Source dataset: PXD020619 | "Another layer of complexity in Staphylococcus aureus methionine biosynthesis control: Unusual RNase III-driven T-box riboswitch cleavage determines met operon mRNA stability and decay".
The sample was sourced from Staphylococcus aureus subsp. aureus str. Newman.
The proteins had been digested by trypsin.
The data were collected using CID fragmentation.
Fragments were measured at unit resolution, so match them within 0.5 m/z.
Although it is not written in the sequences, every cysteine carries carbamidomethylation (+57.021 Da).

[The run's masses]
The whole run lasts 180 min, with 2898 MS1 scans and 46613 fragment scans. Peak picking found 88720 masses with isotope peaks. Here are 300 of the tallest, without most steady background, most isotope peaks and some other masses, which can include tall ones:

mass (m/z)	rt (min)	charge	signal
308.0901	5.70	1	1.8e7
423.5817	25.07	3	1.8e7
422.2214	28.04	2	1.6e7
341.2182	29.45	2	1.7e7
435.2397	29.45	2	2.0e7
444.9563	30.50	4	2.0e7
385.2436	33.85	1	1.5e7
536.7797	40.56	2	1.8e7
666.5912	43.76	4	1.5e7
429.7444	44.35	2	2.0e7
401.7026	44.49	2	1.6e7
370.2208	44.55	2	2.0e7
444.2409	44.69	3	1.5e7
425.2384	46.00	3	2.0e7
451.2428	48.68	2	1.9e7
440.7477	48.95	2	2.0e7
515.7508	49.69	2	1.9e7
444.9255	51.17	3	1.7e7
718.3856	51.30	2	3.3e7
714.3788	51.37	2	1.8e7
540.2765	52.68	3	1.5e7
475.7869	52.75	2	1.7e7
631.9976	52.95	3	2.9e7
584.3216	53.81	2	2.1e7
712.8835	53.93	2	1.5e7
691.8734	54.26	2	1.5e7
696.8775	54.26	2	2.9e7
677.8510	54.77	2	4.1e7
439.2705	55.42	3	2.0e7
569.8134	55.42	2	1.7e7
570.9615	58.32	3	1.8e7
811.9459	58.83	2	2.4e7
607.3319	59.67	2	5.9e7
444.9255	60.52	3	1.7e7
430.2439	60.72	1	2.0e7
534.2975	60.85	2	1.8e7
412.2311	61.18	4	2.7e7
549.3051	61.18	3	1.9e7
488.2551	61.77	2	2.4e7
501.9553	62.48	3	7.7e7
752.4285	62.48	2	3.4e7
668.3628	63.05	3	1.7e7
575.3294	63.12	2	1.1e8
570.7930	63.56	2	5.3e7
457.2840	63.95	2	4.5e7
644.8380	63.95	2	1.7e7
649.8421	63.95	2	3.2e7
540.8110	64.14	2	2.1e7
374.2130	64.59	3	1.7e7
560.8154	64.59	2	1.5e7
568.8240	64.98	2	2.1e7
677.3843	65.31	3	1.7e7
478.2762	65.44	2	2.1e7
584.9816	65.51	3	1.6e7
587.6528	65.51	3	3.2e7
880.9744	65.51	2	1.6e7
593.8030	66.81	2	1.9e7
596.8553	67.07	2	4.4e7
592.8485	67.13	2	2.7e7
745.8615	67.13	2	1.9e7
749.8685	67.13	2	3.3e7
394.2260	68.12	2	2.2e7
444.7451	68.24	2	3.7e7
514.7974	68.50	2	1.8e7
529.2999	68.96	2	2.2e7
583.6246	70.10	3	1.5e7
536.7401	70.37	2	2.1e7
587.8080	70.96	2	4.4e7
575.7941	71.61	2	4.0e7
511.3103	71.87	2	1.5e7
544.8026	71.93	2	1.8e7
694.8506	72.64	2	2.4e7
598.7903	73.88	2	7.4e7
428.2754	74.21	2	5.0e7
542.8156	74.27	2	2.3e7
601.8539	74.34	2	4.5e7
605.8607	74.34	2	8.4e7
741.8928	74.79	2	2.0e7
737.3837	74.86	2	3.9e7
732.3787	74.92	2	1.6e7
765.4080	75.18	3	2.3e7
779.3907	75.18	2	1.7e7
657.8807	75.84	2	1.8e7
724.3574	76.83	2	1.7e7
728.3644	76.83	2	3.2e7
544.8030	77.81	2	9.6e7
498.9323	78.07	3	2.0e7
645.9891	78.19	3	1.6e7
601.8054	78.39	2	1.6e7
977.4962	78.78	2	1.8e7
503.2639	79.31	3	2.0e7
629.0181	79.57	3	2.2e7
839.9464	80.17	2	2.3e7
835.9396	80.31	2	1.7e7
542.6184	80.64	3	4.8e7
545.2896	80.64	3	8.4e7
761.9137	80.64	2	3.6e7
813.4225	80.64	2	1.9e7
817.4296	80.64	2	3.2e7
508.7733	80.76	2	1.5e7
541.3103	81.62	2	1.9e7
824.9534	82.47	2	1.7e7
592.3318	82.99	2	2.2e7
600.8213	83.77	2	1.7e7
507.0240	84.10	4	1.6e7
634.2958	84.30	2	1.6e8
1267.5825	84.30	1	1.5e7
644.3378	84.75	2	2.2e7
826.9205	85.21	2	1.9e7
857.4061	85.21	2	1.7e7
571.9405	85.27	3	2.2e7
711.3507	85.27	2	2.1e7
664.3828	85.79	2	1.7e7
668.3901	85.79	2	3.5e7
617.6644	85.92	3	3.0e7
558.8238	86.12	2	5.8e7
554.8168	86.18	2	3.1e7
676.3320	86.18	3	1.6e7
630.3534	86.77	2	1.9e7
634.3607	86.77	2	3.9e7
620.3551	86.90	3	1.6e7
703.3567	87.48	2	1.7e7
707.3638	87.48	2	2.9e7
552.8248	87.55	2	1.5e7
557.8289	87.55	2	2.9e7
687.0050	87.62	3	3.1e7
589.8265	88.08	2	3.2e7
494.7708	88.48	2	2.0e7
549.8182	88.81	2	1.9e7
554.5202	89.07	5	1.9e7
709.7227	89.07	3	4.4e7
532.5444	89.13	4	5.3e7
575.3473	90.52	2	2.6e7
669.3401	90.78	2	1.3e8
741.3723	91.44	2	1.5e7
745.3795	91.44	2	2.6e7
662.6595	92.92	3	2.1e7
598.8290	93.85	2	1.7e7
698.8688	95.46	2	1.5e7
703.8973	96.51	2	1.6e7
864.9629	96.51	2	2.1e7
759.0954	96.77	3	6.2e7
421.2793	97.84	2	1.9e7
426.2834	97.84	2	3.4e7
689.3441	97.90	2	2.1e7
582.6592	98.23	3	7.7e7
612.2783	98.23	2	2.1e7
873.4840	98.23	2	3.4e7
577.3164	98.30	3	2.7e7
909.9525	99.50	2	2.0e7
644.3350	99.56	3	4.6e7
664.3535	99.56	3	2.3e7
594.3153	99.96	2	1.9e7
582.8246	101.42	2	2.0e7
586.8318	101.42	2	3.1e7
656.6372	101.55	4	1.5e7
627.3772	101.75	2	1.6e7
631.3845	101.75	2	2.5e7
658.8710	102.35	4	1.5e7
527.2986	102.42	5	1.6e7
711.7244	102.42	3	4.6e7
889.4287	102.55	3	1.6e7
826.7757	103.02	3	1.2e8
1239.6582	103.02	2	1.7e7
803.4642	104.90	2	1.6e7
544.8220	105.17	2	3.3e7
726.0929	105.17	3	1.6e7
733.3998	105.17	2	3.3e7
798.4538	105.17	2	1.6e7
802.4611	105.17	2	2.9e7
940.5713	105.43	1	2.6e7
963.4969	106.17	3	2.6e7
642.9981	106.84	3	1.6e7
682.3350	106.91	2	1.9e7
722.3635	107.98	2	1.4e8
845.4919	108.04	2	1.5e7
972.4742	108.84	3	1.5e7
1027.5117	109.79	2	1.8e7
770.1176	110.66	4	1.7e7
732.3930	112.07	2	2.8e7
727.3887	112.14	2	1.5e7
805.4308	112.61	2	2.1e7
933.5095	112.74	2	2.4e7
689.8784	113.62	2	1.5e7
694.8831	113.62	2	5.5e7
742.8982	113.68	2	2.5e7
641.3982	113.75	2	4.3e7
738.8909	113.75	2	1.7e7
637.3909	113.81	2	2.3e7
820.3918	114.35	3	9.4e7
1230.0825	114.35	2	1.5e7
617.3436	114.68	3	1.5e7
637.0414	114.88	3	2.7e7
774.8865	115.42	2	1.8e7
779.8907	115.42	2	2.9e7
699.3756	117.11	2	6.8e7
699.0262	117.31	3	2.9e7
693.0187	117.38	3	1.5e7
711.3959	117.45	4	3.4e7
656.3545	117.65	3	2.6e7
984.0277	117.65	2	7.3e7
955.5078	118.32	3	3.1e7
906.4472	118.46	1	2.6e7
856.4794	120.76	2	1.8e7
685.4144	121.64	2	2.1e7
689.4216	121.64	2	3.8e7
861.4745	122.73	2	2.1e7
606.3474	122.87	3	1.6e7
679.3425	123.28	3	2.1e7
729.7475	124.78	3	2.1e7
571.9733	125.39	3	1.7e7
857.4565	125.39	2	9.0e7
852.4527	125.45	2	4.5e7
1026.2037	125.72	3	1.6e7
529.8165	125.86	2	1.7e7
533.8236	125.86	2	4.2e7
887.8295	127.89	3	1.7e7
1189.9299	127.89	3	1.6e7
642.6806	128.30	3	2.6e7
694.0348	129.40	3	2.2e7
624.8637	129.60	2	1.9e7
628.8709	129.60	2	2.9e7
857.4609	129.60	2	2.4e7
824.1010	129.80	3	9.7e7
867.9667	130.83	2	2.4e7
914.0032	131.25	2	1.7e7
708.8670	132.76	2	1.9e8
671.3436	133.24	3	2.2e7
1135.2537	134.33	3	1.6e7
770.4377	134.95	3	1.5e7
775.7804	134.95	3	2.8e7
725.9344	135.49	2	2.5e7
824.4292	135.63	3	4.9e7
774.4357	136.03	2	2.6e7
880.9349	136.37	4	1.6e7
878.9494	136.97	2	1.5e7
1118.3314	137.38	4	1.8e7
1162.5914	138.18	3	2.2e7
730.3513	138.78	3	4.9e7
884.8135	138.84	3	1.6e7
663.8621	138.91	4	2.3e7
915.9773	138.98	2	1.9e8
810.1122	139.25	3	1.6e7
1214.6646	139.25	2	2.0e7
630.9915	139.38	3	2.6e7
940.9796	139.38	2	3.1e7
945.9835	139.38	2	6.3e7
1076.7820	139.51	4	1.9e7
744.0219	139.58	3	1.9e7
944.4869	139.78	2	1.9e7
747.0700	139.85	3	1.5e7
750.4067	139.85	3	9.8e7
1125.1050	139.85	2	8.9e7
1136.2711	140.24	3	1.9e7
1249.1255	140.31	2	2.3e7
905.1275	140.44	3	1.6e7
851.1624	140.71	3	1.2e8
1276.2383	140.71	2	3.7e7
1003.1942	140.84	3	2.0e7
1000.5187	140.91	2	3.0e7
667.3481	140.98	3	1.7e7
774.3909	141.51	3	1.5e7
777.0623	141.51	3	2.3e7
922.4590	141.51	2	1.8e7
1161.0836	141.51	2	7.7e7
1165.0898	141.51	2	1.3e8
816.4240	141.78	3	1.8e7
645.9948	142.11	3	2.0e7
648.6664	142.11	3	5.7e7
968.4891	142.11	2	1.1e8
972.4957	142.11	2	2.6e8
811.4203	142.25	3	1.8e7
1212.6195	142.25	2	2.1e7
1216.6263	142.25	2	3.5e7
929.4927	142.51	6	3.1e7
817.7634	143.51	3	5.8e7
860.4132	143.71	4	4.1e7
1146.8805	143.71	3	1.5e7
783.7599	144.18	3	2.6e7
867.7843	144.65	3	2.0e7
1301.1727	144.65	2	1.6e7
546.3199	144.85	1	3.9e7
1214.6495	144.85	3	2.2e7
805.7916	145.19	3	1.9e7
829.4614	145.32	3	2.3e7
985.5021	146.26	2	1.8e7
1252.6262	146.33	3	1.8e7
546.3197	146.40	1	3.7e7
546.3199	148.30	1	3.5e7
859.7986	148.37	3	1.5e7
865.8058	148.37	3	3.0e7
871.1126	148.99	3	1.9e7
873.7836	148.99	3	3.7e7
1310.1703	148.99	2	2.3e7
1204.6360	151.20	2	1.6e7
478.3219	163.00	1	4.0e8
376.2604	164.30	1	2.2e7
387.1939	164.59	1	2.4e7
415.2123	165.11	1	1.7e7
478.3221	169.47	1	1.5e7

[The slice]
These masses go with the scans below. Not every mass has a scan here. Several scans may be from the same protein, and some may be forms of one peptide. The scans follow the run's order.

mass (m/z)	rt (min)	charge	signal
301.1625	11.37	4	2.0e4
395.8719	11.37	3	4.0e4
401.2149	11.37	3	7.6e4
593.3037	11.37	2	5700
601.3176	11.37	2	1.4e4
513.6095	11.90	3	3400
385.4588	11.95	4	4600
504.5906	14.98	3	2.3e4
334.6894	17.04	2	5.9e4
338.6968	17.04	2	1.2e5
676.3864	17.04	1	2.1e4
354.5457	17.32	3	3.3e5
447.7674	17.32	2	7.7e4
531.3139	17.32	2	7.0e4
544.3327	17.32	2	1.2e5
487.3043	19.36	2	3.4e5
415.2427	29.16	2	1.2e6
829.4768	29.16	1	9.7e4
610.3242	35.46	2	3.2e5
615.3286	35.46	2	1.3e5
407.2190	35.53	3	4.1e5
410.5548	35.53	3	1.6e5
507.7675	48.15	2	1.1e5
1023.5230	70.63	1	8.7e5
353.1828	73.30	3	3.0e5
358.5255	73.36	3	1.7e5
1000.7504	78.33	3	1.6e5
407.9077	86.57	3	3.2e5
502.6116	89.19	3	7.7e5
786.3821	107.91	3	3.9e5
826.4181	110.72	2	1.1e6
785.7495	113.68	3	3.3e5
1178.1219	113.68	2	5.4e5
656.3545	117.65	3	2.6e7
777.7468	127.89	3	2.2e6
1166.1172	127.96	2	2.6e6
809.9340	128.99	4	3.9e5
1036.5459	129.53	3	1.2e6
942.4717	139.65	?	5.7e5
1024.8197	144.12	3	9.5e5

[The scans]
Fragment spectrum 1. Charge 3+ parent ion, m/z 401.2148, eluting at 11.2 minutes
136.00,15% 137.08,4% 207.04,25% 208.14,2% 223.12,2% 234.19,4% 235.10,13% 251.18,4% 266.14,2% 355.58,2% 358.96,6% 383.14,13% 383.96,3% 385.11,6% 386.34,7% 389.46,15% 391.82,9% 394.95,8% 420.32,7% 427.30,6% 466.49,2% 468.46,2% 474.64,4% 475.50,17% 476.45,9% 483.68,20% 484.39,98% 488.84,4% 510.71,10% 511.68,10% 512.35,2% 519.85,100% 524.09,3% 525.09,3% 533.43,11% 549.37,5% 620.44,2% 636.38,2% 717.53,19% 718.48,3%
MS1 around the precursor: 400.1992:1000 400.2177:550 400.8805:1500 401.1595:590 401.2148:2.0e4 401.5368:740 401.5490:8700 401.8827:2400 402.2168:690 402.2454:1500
Matched peaks:
m/z 549.37: y5
m/z 620.44: y6
m/z 717.53: y7
m/z 427.30: y8(2+)
m/z 484.39: y9(2+)
m/z 519.85: y10(2+)
m/z 235.10: b2
m/z 391.82: b7(2+)
m/z 488.84: b9(2+)
m/z 475.50: y9-H2O(2+)
m/z 207.04: a2
m/z 383.14: b7-H2O(2+) or b7-NH3(2+)
m/z 136.00: imm(Y)
m/z 718.48: y7 13C
Match: YANK[+8.0142]PAEGHAK[+8.0142]
Assignment confidence: 0.99
Source protein: Large ribosomal subunit protein uL3 (rplC, A6QJ92)

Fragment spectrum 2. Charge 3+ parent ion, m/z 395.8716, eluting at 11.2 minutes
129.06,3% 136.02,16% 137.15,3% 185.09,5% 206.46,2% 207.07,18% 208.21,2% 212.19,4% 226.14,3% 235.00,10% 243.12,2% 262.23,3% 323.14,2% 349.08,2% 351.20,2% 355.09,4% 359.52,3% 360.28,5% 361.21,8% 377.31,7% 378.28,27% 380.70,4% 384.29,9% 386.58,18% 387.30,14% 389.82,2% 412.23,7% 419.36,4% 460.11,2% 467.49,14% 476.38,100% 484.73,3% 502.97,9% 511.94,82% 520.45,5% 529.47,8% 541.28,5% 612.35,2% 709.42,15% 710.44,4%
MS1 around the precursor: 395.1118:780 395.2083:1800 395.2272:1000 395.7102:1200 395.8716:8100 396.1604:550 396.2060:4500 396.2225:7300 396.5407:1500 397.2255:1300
Compared with scan 1, this peptide measures about 16.03 Da lighter. The peaks in common include that scan's b2. Shifted by that mass, divided by the ion's charge: scan 1's y8(2+) to 419.36, y9(2+) to 476.38, y10(2+) to 511.94.
Matched peaks:
m/z 412.23: y4
m/z 541.28: y5
m/z 612.35: y6
m/z 709.42: y7
m/z 419.36: y8(2+)
m/z 476.38: y9(2+)
m/z 511.94: y10(2+)
m/z 235.00: b2
m/z 349.08: b3
m/z 323.14: b6(2+)
m/z 484.73: b9(2+)
m/z 520.45: b10(2+)
m/z 129.06: y1-H2O
m/z 467.49: y9-H2O(2+)
m/z 502.97: y10-H2O(2+)
m/z 207.07: a2
m/z 136.02: imm(Y)
m/z 710.44: y7 13C
Match: YANKPAEGHAK
Assignment confidence: 0.99
Source protein: Large ribosomal subunit protein uL3 (rplC, A6QJ92)

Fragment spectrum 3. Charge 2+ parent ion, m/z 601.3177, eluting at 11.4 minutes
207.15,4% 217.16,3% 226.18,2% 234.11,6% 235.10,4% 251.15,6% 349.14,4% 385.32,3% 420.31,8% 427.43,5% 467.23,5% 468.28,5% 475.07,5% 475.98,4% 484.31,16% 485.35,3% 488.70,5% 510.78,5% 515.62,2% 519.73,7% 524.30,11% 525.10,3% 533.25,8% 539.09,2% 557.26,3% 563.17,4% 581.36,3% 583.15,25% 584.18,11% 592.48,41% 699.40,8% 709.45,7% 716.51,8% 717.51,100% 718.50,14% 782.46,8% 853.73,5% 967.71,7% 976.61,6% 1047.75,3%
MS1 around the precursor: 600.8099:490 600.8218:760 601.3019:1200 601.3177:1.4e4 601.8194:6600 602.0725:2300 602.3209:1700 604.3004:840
Same neutral mass as scan 1, at another charge and at about the same time. Shared peaks include that scan's y7, y8(2+) and y9(2+).
Matched peaks:
m/z 226.18: y2
m/z 420.31: y4
m/z 717.51: y7
m/z 853.73: y8
m/z 427.43: y8(2+)
m/z 967.71: y9
m/z 484.31: y9(2+)
m/z 349.14: b3
m/z 485.35: b4
m/z 782.46: b7
m/z 976.61: b9
m/z 1047.75: b10
m/z 524.30: b10(2+)
m/z 699.40: y7-H2O
m/z 217.16: b2-H2O
m/z 207.15: a2
m/z 592.48: parent-H2O(2+)
m/z 718.50: y7 13C
Match: YANK[+8.0142]PAEGHAK[+8.0142]
Assignment confidence: 0.99
Source protein: Large ribosomal subunit protein uL3 (rplC, A6QJ92)

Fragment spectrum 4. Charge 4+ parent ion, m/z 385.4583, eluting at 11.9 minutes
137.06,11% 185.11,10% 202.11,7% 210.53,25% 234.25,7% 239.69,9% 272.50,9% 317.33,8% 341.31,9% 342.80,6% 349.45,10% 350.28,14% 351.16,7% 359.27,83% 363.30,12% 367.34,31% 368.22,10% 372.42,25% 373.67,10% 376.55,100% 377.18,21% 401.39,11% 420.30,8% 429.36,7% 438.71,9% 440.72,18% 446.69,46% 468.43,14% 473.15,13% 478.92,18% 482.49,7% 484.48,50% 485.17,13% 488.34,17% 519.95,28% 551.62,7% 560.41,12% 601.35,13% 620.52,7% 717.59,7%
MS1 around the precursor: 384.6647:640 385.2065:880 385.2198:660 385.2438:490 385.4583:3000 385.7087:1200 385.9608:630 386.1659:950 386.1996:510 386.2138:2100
Compared with scan 1, this peptide measures about 337.18 Da heavier. Recurring here: that scan's y6, y9(2+) and y10(2+). Moved by the same mass, divided by the ion's charge: scan 1's b7(2+) to 560.41 (b10(2+) here).
Matched peaks:
m/z 363.30: y3
m/z 420.30: y4
m/z 620.52: y6
m/z 359.27: y7(2+)
m/z 484.48: y9(2+)
m/z 519.95: y10(2+)
m/z 601.35: y11(2+)
m/z 401.39: y11(3+)
m/z 446.69: y12(3+)
m/z 202.11: b2
m/z 560.41: b10(2+)
m/z 438.71: b12(3+)
m/z 137.06: y1-H2O
m/z 185.11: b2-NH3
Match: SNK[+8.0142]YANK[+8.0142]PAEGHAK[+8.0142]
Assignment confidence: 0.99
Source protein: Large ribosomal subunit protein uL3 (rplC, A6QJ92)

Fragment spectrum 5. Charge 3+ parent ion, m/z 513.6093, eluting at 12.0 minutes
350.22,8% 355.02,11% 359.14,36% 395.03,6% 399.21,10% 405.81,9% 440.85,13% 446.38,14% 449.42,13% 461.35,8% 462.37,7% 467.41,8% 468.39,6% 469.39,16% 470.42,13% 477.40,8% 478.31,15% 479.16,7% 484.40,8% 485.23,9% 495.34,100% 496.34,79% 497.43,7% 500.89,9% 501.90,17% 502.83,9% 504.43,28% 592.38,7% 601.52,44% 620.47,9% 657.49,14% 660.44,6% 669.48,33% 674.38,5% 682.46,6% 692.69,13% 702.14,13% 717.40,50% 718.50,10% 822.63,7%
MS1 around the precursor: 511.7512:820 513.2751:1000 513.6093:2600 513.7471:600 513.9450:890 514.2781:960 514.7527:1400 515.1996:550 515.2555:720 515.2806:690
Same neutral mass as scan 4, in a different charge state and at about the same time. The peaks in common include that scan's y6, y7(2+), y9(2+) and y11(2+).
Matched peaks:
m/z 620.47: y6
m/z 717.40: y7
m/z 359.14: y7(2+)
m/z 484.40: y9(2+)
m/z 601.52: y11(2+)
m/z 669.48: y12(2+)
m/z 822.63: b7
m/z 657.49: b12(2+)
m/z 592.38: y11-H2O(2+)
m/z 660.44: y12-H2O(2+)
m/z 718.50: y7 13C
Match: SNK[+8.0142]YANK[+8.0142]PAEGHAK[+8.0142]
Assignment confidence: 0.99
Source protein: Large ribosomal subunit protein uL3 (rplC, A6QJ92)

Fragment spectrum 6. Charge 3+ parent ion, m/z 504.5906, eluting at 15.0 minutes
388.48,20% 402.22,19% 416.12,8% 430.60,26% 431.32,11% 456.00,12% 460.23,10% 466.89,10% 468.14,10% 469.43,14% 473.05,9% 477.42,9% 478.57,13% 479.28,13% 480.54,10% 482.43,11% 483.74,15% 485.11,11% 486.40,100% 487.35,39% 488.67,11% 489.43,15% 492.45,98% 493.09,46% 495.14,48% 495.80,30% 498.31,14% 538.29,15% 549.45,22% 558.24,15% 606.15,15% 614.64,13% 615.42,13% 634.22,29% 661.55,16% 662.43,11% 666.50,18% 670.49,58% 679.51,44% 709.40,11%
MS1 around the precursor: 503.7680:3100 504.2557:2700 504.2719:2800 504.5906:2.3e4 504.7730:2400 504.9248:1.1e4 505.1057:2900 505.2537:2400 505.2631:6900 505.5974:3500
Matched peaks: -
Match: no peptide assigned

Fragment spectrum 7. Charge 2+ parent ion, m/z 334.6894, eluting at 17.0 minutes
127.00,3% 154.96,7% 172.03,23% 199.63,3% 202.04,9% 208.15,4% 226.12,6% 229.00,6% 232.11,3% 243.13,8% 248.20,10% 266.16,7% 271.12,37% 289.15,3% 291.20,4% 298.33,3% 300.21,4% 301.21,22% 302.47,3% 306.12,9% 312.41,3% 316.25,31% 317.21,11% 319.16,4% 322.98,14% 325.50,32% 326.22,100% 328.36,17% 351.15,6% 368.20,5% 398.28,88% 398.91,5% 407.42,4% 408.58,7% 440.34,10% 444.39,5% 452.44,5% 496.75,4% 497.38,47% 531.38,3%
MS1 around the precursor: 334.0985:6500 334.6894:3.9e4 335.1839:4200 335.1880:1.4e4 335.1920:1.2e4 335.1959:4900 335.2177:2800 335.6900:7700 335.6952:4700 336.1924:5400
Matched peaks:
m/z 301.21: y3
m/z 398.28: y4
m/z 199.63: y4(2+)
m/z 497.38: y5
m/z 306.12: y6(2+)
m/z 172.03: b2
m/z 271.12: b3
m/z 368.20: b4
m/z 226.12: y2-H2O
m/z 154.96: b2-NH3
m/z 351.15: b4-NH3
m/z 243.13: a3
m/z 325.50: parent-H2O(2+)
Match: GNVPGPK
Assignment confidence: 0.95
Source protein: Large ribosomal subunit protein uL3 (rplC, A6QJ92)

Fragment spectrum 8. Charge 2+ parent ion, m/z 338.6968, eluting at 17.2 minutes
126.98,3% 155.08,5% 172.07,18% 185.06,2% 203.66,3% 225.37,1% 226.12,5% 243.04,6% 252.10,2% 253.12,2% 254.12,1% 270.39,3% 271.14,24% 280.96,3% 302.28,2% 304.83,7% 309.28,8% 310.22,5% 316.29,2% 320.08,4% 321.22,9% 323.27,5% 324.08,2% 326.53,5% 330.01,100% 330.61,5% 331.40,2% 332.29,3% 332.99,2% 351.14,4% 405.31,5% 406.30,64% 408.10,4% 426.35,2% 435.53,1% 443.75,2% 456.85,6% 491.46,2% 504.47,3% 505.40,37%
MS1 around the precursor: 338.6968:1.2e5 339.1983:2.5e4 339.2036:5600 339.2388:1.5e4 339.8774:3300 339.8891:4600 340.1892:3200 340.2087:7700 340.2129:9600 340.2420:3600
Against scan 7, the neutral mass is about 8.01 Da heavier. Shared peaks include scan 7's b2 and b3. Shifted by that mass, divided by the ion's charge: scan 7's y3 to 309.28, y4 to 406.30, y4(2+) to 203.66, y5 to 505.40.
Matched peaks:
m/z 309.28: y3
m/z 406.30: y4
m/z 203.66: y4(2+)
m/z 505.40: y5
m/z 172.07: b2
m/z 271.14: b3
m/z 351.14: b4-NH3
m/z 330.01: parent-H2O(2+)
Match: GNVPGPK[+8.0142]
Assignment confidence: 0.99
Source protein: Large ribosomal subunit protein uL3 (rplC, A6QJ92)

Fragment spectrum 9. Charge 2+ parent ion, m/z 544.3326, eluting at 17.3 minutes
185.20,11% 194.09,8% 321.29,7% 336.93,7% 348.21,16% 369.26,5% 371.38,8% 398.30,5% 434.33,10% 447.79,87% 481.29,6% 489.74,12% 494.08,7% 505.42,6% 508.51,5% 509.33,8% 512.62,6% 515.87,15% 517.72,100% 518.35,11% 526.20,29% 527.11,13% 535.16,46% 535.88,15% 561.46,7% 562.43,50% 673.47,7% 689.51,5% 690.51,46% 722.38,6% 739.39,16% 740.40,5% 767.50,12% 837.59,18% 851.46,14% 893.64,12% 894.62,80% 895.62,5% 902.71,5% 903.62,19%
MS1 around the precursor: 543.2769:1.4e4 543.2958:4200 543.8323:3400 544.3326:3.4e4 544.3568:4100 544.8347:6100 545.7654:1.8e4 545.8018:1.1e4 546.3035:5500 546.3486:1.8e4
Matched peaks:
m/z 185.20: y1
m/z 321.29: y2
m/z 434.33: y3
m/z 505.42: y4
m/z 562.43: y5
m/z 690.51: y6
m/z 837.59: y7
m/z 894.62: y8
m/z 447.79: y8(2+)
m/z 515.87: y9(2+)
m/z 194.09: b2
m/z 398.30: b4
m/z 526.20: b5
m/z 767.50: b8
m/z 903.62: b9
m/z 673.47: y6-NH3
m/z 509.33: b5-NH3
m/z 535.16: parent-H2O(2+)
m/z 527.11: b5 13C
m/z 895.62: y8 13C
Match: GK[+8.0142]GFQGAIK[+8.0142]R[+10.0083]
Assignment confidence: 0.99
Source protein: Large ribosomal subunit protein uL3 (rplC, A6QJ92)

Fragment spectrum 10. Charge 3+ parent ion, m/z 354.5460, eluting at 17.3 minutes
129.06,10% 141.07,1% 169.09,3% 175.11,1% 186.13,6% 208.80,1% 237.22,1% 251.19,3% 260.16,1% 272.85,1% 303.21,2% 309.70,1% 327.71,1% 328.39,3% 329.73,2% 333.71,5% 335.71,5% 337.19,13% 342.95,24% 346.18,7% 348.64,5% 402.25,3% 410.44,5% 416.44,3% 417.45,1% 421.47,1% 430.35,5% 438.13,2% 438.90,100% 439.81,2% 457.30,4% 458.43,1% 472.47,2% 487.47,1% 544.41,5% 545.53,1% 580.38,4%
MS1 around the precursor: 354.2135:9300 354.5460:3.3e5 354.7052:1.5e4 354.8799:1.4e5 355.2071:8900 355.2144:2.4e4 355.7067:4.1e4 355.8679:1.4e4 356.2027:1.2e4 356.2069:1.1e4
Matched peaks:
m/z 303.21: y2
m/z 416.44: y3
m/z 544.41: y5
m/z 337.19: y6(2+)
m/z 410.44: y7(2+)
m/z 438.90: y8(2+)
m/z 186.13: b2
m/z 169.09: b2-NH3
m/z 545.53: y5 13C
Match: GKGFQGAIKR
Assignment confidence: 0.99
Source protein: Large ribosomal subunit protein uL3 (rplC, A6QJ92)

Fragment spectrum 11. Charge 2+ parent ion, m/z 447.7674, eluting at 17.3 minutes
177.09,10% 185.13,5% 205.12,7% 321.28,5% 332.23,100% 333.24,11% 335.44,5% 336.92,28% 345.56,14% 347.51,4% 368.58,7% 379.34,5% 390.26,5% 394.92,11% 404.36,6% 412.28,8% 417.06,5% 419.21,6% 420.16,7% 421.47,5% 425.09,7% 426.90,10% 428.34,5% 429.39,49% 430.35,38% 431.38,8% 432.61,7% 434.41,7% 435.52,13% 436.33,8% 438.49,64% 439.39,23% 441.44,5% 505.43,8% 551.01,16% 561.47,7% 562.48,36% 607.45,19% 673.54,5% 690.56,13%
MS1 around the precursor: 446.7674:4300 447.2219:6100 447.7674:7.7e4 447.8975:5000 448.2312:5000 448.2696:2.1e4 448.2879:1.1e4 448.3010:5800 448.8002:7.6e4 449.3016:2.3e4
Against scan 9, the neutral mass is about 193.13 Da lighter. Shared peaks include scan 9's y1, y2, y3, y4, y5 and y6. Shifted by that mass: scan 9's b4 to 205.12 (b2 here), b5 to 333.24 (b3 here).
Matched peaks:
m/z 185.13: y1
m/z 321.28: y2
m/z 434.41: y3
m/z 505.43: y4
m/z 562.48: y5
m/z 690.56: y6
m/z 205.12: b2
m/z 333.24: b3
m/z 390.26: b4
m/z 673.54: y6-NH3
m/z 177.09: a2
m/z 438.49: parent-H2O(2+)
Match: GFQGAIK[+8.0142]R[+10.0083]
Assignment confidence: 0.99
Source protein: Large ribosomal subunit protein uL3 (rplC, A6QJ92)

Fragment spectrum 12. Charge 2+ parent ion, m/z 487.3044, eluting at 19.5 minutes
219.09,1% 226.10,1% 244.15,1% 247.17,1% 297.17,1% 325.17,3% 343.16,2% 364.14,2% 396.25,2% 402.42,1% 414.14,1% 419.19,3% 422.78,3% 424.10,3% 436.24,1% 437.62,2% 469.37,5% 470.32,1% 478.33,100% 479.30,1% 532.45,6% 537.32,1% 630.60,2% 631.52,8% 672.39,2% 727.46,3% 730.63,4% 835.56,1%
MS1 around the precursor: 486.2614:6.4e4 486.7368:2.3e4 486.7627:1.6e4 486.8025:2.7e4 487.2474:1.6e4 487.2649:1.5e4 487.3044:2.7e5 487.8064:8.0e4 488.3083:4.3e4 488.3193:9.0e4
Matched peaks:
m/z 532.45: y4
m/z 631.52: y5
m/z 730.63: y6
m/z 422.78: y7(2+)
m/z 325.17: b3-H2O
m/z 478.33: parent-H2O(2+)
Match: ENVVLQK[+8.0142]K[+8.0142]
Assignment confidence: 0.99
Source protein: Large ribosomal subunit protein uL3 (rplC, A6QJ92)

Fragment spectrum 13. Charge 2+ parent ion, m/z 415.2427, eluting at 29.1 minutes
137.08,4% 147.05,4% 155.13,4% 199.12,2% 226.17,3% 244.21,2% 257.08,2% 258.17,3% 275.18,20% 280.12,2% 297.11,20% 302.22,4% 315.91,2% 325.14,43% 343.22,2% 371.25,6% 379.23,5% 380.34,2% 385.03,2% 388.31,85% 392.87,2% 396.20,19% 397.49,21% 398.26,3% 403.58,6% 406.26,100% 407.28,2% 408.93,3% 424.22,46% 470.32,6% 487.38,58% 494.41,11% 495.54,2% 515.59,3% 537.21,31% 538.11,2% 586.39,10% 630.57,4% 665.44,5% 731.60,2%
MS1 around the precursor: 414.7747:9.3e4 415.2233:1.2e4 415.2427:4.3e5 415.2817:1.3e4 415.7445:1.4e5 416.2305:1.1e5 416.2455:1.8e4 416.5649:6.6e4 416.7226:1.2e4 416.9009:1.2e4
Against scan 12, the neutral mass is about 144.12 Da lighter. Shifted by that mass: scan 12's y4 to 388.31 (y3 here), y5 to 487.38 (y4 here), y6 to 586.39 (y5 here).
Matched peaks:
m/z 147.05: y1
m/z 275.18: y2
m/z 388.31: y3
m/z 487.38: y4
m/z 586.39: y5
m/z 343.22: b3
m/z 257.08: y2-H2O
m/z 258.17: y2-NH3
m/z 371.25: y3-NH3
m/z 470.32: y4-NH3
m/z 226.17: b2-H2O
m/z 325.14: b3-H2O
m/z 424.22: b4-H2O
m/z 537.21: b5-H2O
m/z 665.44: b6-H2O
m/z 406.26: parent-H2O(2+)
m/z 538.11: b5-H2O 13C
Match: ENVVLQK
Assignment confidence: 0.99
Source protein: Large ribosomal subunit protein uL3 (rplC, A6QJ92)

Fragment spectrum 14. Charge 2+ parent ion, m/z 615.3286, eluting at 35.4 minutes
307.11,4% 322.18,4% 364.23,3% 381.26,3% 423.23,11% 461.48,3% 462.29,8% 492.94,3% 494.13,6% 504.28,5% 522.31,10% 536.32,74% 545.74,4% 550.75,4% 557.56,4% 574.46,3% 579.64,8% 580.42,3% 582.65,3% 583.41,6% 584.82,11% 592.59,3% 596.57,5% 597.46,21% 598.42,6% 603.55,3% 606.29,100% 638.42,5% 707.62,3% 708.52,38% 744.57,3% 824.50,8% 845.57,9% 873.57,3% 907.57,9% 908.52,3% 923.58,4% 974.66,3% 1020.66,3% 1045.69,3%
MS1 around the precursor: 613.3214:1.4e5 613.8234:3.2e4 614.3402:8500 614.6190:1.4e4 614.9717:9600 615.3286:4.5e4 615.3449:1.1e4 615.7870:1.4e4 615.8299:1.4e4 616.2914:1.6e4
Matched peaks:
m/z 708.52: y6
m/z 845.57: y7
m/z 423.23: y7(2+)
m/z 974.66: y8
m/z 536.32: y9(2+)
m/z 579.64: y10(2+)
m/z 522.31: b5
m/z 1045.69: b10
m/z 381.26: y3-H2O
m/z 504.28: b5-H2O
m/z 606.29: parent-H2O(2+)
Match: ASPEHPVLVDR[+10.0083]
Assignment confidence: 0.99
Source protein: Carbamoyl phosphate synthase large chain (carB, A6QGA4)

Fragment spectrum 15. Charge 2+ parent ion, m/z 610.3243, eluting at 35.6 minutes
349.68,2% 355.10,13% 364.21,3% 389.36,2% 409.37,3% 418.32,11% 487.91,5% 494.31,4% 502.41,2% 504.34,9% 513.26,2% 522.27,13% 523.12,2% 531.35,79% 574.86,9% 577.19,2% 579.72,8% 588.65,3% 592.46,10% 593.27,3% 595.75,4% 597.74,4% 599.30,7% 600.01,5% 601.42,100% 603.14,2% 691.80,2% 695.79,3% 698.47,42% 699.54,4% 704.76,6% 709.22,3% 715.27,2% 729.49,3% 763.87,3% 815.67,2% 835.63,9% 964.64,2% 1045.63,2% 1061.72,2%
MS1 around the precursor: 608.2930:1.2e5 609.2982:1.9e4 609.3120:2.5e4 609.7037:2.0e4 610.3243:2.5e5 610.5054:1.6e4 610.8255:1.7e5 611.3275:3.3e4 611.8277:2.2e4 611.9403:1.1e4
Relative to scan 14, this peptide measures about 10.01 Da lighter. Recurring here: that scan's b5 and b10. Shifted by that mass, divided by the ion's charge: that scan's y6 to 698.47, y7 to 835.63, y7(2+) to 418.32, y8 to 964.64, y9(2+) to 531.35.
Matched peaks:
m/z 389.36: y3
m/z 502.41: y4
m/z 698.47: y6
m/z 835.63: y7
m/z 418.32: y7(2+)
m/z 964.64: y8
m/z 1061.72: y9
m/z 531.35: y9(2+)
m/z 574.86: y10(2+)
m/z 522.27: b5
m/z 1045.63: b10
m/z 504.34: b5-H2O
m/z 494.31: a5
m/z 523.12: b5 13C
m/z 699.54: y6 13C
Match: ASPEHPVLVDR
Assignment confidence: 0.99
Source protein: Carbamoyl phosphate synthase large chain (carB, A6QGA4)

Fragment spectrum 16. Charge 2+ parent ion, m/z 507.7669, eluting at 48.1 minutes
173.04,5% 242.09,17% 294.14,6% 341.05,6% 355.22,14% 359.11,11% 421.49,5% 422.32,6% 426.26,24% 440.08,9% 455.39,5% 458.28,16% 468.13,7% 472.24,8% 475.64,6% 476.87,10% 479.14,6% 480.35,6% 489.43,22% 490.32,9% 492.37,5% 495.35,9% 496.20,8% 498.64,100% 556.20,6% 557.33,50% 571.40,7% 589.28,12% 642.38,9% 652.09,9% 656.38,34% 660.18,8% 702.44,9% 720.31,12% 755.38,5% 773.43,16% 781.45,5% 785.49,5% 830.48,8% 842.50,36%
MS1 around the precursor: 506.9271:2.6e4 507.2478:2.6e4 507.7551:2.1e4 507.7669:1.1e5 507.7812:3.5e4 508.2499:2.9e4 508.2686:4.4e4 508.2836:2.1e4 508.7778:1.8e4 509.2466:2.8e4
Matched peaks:
m/z 242.09: y2
m/z 355.22: y3
m/z 426.26: y4
m/z 557.33: y5
m/z 656.38: y6
m/z 785.49: y7
m/z 842.50: y8
m/z 472.24: y9(2+)
m/z 173.04: b2
m/z 359.11: b4
m/z 458.28: b5
m/z 589.28: b6
m/z 660.18: b7
m/z 773.43: b8
m/z 830.48: b9
m/z 341.05: b4-H2O
m/z 571.40: b6-H2O
m/z 642.38: b7-H2O
m/z 755.38: b8-H2O
m/z 498.64: parent-H2O(2+)
Match: ATGEVMAIGR[+10.0083]
Assignment confidence: 0.99
Source protein: Carbamoyl phosphate synthase large chain (carB, A6QGA4)

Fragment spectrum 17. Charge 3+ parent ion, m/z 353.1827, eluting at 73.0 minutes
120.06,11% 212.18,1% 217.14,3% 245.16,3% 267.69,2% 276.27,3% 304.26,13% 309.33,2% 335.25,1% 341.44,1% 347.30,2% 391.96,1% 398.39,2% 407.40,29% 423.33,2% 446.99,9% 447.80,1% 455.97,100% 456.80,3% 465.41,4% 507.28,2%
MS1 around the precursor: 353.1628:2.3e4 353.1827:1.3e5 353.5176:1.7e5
Matched peaks:
m/z 407.40: y6(2+)
m/z 455.97: y7(2+)
m/z 304.26: y7(3+)
m/z 245.16: b2
m/z 446.99: y7-H2O(2+)
m/z 217.14: a2
m/z 347.30: parent-H2O(3+)
m/z 120.06: imm(F)
Match: FPFDKFEK
Assignment confidence: 0.99
Source protein: Carbamoyl phosphate synthase large chain (carB, A6QGA4)

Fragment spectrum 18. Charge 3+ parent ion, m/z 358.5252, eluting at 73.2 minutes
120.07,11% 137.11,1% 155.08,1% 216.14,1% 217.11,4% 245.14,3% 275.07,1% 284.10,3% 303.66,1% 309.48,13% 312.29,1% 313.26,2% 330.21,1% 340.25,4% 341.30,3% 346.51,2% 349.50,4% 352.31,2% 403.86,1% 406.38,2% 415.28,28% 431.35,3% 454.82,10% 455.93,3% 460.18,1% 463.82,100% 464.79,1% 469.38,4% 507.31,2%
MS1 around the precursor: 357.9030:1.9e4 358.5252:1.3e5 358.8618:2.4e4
Relative to scan 17, the neutral mass is about 16.03 Da heavier. Recurring here: that scan's b2. Moved by the same mass, divided by the ion's charge: scan 17's y6(2+) to 415.28, y7(2+) to 463.82, y7(3+) to 309.48.
Matched peaks:
m/z 431.35: y3
m/z 415.28: y6(2+)
m/z 463.82: y7(2+)
m/z 309.48: y7(3+)
m/z 245.14: b2
m/z 507.31: b4
m/z 454.82: y7-H2O(2+)
m/z 217.11: a2
m/z 120.07: imm(F)
Match: FPFDK[+8.0142]FEK[+8.0142]
Assignment confidence: 0.99
Source protein: Carbamoyl phosphate synthase large chain (carB, A6QGA4)

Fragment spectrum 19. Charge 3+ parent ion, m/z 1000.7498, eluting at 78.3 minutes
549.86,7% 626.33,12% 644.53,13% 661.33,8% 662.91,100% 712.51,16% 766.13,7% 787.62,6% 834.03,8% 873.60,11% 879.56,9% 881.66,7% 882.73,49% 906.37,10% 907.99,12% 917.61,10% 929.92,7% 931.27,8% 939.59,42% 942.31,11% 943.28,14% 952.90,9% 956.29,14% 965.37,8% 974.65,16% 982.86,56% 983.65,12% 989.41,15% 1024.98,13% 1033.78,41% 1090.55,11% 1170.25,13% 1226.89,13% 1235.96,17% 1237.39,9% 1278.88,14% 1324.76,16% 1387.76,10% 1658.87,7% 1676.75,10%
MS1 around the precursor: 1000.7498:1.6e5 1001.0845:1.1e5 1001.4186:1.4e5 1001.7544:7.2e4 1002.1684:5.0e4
Matched peaks:
m/z 942.31: y8
m/z 549.86: y10(2+)
m/z 1324.76: y12
m/z 662.91: y12(2+)
m/z 712.51: y13(2+)
m/z 834.03: y15(2+)
m/z 882.73: y16(2+)
m/z 939.59: y17(2+)
m/z 1033.78: y19(2+)
m/z 1170.25: y21(2+)
m/z 1235.96: y22(2+)
m/z 1278.88: y23(2+)
m/z 1387.76: y25(2+)
m/z 1237.39: b11
m/z 1676.75: b15
m/z 873.60: y16-H2O(2+)
Match: EPGCSMCLGMNPDQVPEGVHCASTSNR[+10.0083]
Assignment confidence: 0.90
Source protein: 3-isopropylmalate dehydratase large subunit (leuC, A6QIQ5)

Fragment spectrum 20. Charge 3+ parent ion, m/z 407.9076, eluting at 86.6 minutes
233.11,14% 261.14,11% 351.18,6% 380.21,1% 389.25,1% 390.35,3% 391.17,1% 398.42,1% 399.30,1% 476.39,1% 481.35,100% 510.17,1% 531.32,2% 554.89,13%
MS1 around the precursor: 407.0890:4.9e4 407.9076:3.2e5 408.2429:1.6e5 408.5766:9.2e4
Matched peaks:
m/z 351.18: y6(2+)
m/z 481.35: y8(2+)
m/z 554.89: y9(2+)
m/z 261.14: b2
m/z 233.11: a2
Match: LFFIGEAIRR
Assignment confidence: 0.90
Source protein: Carbamoyl phosphate synthase large chain (carB, A6QGA4)

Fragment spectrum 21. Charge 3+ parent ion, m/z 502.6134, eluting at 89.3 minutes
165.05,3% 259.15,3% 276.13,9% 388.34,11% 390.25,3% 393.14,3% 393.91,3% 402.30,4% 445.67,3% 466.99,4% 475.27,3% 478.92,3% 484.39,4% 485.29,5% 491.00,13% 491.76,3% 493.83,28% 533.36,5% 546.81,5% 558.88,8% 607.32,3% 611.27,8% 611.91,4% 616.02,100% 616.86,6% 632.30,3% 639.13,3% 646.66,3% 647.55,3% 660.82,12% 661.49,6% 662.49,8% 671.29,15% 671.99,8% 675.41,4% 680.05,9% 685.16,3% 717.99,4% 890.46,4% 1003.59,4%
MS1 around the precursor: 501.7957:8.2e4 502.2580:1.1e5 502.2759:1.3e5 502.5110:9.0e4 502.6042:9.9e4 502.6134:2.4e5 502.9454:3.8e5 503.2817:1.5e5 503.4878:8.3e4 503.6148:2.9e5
Matched peaks:
m/z 533.36: y4
m/z 662.49: y5
m/z 388.34: y6(2+)
m/z 890.46: y7
m/z 445.67: y7(2+)
m/z 1003.59: y8
m/z 558.88: y9(2+)
m/z 616.02: y10(2+)
m/z 680.05: y11(2+)
m/z 276.13: b2
m/z 390.25: b3
m/z 485.29: b4-H2O
m/z 546.81: b9-H2O(2+)
m/z 475.27: a4
m/z 671.29: y11-NH3(2+) or y11-H2O(2+)
Match: FQNIIDIEHQLK[+8.0142]
Assignment confidence: 0.99
Source protein: Carbamoyl phosphate synthase large chain (carB, A6QGA4)

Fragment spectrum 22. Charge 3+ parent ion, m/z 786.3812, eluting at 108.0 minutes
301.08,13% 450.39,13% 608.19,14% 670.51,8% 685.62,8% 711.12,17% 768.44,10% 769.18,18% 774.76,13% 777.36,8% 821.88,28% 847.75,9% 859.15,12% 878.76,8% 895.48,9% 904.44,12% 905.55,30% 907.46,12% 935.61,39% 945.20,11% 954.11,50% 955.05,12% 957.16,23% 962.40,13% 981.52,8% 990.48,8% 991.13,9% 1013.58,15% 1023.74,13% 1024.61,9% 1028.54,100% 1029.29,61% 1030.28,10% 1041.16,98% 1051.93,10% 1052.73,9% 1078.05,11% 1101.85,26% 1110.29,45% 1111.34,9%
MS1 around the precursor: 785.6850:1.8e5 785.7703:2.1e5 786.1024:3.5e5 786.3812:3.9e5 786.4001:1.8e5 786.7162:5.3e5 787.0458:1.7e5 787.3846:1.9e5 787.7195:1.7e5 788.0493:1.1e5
Matched peaks:
m/z 685.62: y6
m/z 962.40: y8
m/z 907.46: y15(2+)
m/z 957.16: y16(2+)
m/z 1013.58: y17(2+)
m/z 1078.05: y18(2+)
Match: AMEIVDNDK[+8.0142]ELENYMTQAVK[+8.0142]
Assignment confidence: 0.90
Source protein: Carbamoyl phosphate synthase large chain (carB, A6QGA4)

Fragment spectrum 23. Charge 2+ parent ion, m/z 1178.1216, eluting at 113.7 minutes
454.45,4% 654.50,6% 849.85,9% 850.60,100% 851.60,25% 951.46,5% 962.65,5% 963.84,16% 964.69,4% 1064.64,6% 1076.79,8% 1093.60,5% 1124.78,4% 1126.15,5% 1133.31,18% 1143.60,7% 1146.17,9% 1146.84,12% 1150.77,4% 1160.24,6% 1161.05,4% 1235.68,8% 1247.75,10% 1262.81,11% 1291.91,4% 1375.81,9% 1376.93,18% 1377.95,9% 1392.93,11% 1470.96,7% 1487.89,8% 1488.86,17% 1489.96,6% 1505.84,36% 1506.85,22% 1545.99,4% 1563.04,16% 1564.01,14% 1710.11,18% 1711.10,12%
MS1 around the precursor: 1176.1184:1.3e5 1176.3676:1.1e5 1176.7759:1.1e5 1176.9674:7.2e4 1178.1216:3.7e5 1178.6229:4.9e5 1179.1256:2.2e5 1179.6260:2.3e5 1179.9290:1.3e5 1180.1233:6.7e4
Matched peaks:
m/z 454.45: y4
m/z 654.50: y6
m/z 963.84: y9
m/z 1076.79: y10
m/z 1262.81: y12
m/z 1376.93: y13
m/z 1563.04: y15
m/z 1710.11: y16
m/z 1093.60: b10
m/z 1150.77: b11
m/z 1392.93: b13
m/z 1545.99: y15-NH3
m/z 962.65: b9-NH3
m/z 1375.81: b13-NH3
m/z 951.46: a9
m/z 850.60: y8 or b8
m/z 1487.89: b14-H2O or y14-H2O
m/z 1488.86: b14-NH3 or y14-NH3
m/z 1505.84: y14 or b14
m/z 964.69: y9 13C
m/z 1377.95: y13 13C
m/z 1564.01: y15 13C
m/z 1711.10: y16 13C
Match: IGM[+15.9949]TQVFGENGELIPVTVVEAK[+8.0142]
Assignment confidence: 0.99
Source protein: Large ribosomal subunit protein uL3 (rplC, A6QJ92)

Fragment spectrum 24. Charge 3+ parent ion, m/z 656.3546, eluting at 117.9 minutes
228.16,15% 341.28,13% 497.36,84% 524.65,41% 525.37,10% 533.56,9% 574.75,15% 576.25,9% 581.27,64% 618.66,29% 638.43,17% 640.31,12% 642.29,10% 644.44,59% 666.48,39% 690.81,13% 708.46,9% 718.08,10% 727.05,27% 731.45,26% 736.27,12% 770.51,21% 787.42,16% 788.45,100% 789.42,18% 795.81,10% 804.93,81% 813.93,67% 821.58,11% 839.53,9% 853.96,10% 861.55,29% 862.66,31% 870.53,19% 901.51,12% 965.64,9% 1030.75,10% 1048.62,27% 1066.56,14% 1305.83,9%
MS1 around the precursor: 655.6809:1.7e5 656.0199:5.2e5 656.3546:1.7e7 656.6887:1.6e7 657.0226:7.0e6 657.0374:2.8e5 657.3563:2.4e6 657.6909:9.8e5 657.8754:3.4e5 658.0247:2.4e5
Matched peaks: -
Match: not identified

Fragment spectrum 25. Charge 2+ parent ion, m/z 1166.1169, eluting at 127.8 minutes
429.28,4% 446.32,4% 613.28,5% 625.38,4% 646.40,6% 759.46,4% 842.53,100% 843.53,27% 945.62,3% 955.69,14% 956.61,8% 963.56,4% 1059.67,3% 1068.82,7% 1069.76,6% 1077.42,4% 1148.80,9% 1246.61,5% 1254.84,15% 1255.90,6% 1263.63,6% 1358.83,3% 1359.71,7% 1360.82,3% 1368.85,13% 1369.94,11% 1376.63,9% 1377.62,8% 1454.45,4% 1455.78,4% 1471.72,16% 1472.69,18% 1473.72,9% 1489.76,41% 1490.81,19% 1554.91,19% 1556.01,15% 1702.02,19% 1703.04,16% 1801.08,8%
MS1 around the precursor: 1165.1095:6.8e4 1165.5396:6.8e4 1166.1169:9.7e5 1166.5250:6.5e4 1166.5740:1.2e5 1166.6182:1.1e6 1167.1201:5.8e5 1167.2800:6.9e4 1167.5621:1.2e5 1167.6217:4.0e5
Matched peaks:
m/z 446.32: y4
m/z 646.40: y6
m/z 842.53: y8
m/z 955.69: y9
m/z 1068.82: y10
m/z 1254.84: y12
m/z 1368.85: y13
m/z 1554.91: y15
m/z 1702.02: y16
m/z 1801.08: y17
m/z 963.56: b9
m/z 1263.63: b12
m/z 1376.63: b13
m/z 1489.76: b14
m/z 429.28: y4-NH3
m/z 613.28: b6-NH3
m/z 759.46: b7-H2O
m/z 945.62: b9-H2O
m/z 1059.67: b10-H2O
m/z 1246.61: b12-NH3
m/z 1358.83: b13-H2O
m/z 1359.71: b13-NH3
m/z 1471.72: b14-H2O
m/z 1472.69: b14-NH3
m/z 843.53: y8 13C
m/z 956.61: y9 13C
m/z 1255.90: y12 13C
m/z 1360.82: b13-NH3 13C
m/z 1369.94: y13 13C
m/z 1377.62: b13 13C
m/z 1473.72: b14-NH3 13C
m/z 1490.81: b14 13C
m/z 1556.01: y15 13C
m/z 1703.04: y16 13C
Match: IGMTQVFGENGELIPVTVVEAK
Assignment confidence: 0.90
Source protein: Large ribosomal subunit protein uL3 (rplC, A6QJ92)

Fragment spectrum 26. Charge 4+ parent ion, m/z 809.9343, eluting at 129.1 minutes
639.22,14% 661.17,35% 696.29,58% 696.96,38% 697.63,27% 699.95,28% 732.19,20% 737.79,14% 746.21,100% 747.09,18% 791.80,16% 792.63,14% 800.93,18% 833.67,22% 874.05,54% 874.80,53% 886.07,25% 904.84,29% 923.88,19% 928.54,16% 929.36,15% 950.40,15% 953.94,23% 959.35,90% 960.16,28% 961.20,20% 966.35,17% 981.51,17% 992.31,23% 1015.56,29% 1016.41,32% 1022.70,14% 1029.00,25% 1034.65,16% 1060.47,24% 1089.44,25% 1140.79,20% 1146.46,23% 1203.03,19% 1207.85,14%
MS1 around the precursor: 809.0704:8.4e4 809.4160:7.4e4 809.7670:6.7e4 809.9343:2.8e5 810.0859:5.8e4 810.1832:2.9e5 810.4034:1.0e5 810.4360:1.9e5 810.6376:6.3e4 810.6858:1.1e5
Matched peaks:
m/z 697.63: y6
m/z 833.67: y7
m/z 1207.85: y10
m/z 661.17: y11(2+)
m/z 874.05: y15(2+)
m/z 923.88: y16(2+)
m/z 953.94: y25(3+)
m/z 992.31: y26(3+)
m/z 1140.79: b10
m/z 746.21: b13(2+)
m/z 959.35: b17(2+)
m/z 1015.56: b18(2+)
m/z 1089.44: b19(2+)
m/z 1146.46: b20(2+)
m/z 1203.03: b21(2+)
Match: R[+10.0083]PDLTFATLDHNVPTIDIFNIK[+8.0142]DEIANK[+8.0142]
Assignment confidence: 0.99
Source protein: 3-isopropylmalate dehydratase large subunit (leuC, A6QIQ5)

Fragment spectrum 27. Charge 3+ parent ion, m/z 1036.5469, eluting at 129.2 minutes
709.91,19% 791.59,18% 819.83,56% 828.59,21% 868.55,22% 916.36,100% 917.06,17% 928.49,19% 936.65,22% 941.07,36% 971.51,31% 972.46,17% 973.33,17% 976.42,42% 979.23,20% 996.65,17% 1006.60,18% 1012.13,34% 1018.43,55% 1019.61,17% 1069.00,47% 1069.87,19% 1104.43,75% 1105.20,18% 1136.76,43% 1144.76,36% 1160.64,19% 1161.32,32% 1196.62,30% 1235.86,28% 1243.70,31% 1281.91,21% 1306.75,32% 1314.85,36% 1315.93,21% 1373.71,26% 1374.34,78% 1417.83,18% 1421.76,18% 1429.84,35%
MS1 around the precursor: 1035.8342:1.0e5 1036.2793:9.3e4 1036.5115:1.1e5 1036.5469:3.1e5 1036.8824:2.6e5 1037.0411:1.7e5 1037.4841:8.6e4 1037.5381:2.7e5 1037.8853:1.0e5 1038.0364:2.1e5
Matched peaks:
m/z 709.91: y13(2+)
m/z 791.59: y14(2+)
m/z 819.83: y15(2+)
m/z 941.07: y17(2+)
m/z 976.42: y18(2+)
m/z 1012.13: y19(2+)
m/z 1069.00: y20(2+)
m/z 1104.43: y21(2+)
m/z 1161.32: y22(2+)
m/z 1196.62: y23(2+)
m/z 1374.34: y26(2+)
m/z 1417.83: y27(2+)
m/z 979.23: y28(3+)
m/z 971.51: b10
m/z 1006.60: y9-H2O
m/z 972.46: b10 13C
Match: TATSPEEALANAAEIGYPVVVR[+10.0083]PSYVLGGR[+10.0083]
Assignment confidence: 0.90
Source protein: Carbamoyl phosphate synthase large chain (carB, A6QGA4)

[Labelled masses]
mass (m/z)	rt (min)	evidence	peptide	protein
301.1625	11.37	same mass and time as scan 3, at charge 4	YANK[+8.0142]PAEGHAK[+8.0142]	rplC
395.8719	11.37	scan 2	YANKPAEGHAK	rplC
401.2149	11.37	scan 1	YANK[+8.0142]PAEGHAK[+8.0142]	rplC
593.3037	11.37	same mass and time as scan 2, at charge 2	YANKPAEGHAK	rplC
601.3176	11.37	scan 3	YANK[+8.0142]PAEGHAK[+8.0142]	rplC
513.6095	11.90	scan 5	SNK[+8.0142]YANK[+8.0142]PAEGHAK[+8.0142]	rplC
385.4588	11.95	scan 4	SNK[+8.0142]YANK[+8.0142]PAEGHAK[+8.0142]	rplC
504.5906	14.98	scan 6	unassigned	-
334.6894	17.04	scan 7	GNVPGPK	rplC
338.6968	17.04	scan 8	GNVPGPK[+8.0142]	rplC
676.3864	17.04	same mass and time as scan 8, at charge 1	GNVPGPK[+8.0142]	rplC
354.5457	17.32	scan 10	GKGFQGAIKR	rplC
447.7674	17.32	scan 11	GFQGAIK[+8.0142]R[+10.0083]	rplC
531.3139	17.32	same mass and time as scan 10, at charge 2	GKGFQGAIKR	rplC
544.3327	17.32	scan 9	GK[+8.0142]GFQGAIK[+8.0142]R[+10.0083]	rplC
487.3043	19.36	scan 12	ENVVLQK[+8.0142]K[+8.0142]	rplC
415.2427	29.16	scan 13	ENVVLQK	rplC
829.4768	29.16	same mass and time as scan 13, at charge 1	ENVVLQK	rplC
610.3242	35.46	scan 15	ASPEHPVLVDR	carB
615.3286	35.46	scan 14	ASPEHPVLVDR[+10.0083]	carB
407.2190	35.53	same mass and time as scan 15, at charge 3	ASPEHPVLVDR	carB
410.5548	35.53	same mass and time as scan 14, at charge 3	ASPEHPVLVDR[+10.0083]	carB
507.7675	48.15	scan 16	ATGEVMAIGR[+10.0083]	carB
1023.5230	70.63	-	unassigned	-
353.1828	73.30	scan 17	FPFDKFEK	carB
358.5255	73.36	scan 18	FPFDK[+8.0142]FEK[+8.0142]	carB
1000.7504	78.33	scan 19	EPGCSMCLGMNPDQVPEGVHCASTSNR[+10.0083]	leuC
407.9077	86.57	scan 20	LFFIGEAIRR	carB
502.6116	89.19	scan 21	FQNIIDIEHQLK[+8.0142]	carB
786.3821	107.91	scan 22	AMEIVDNDK[+8.0142]ELENYMTQAVK[+8.0142]	carB
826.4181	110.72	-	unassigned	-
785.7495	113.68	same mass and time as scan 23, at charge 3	IGM[+15.9949]TQVFGENGELIPVTVVEAK[+8.0142]	rplC
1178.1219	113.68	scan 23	IGM[+15.9949]TQVFGENGELIPVTVVEAK[+8.0142]	rplC
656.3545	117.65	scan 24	unassigned	-
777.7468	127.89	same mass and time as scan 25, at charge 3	IGMTQVFGENGELIPVTVVEAK	rplC
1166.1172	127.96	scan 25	IGMTQVFGENGELIPVTVVEAK	rplC
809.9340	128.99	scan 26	R[+10.0083]PDLTFATLDHNVPTIDIFNIK[+8.0142]DEIANK[+8.0142]	leuC
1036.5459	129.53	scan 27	TATSPEEALANAAEIGYPVVVR[+10.0083]PSYVLGGR[+10.0083]	carB
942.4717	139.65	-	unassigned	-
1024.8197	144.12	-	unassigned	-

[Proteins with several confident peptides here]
- Scans 1, 2, 3, 4, 5, 7, 8, 9, 10, 11, 12, 13, 23 and 25: 8 peptides of Large ribosomal subunit protein uL3 (rplC, A6QJ92). These scans cover residues 10-39, 65-78, 124-133 and 199-205 of its 220 residues.
- Scans 14, 15, 16, 17, 18, 20, 21, 22 and 27: 7 peptides of Carbamoyl phosphate synthase large chain (carB, A6QGA4). These scans cover residues 360-367, 378-387, 432-441, 462-473 and 686-746 of its 1057 residues.
- Scans 19 and 26: 2 peptides of 3-isopropylmalate dehydratase large subunit (leuC, A6QIQ5). These scans cover residues 53-80 and 393-419 of its 456 residues.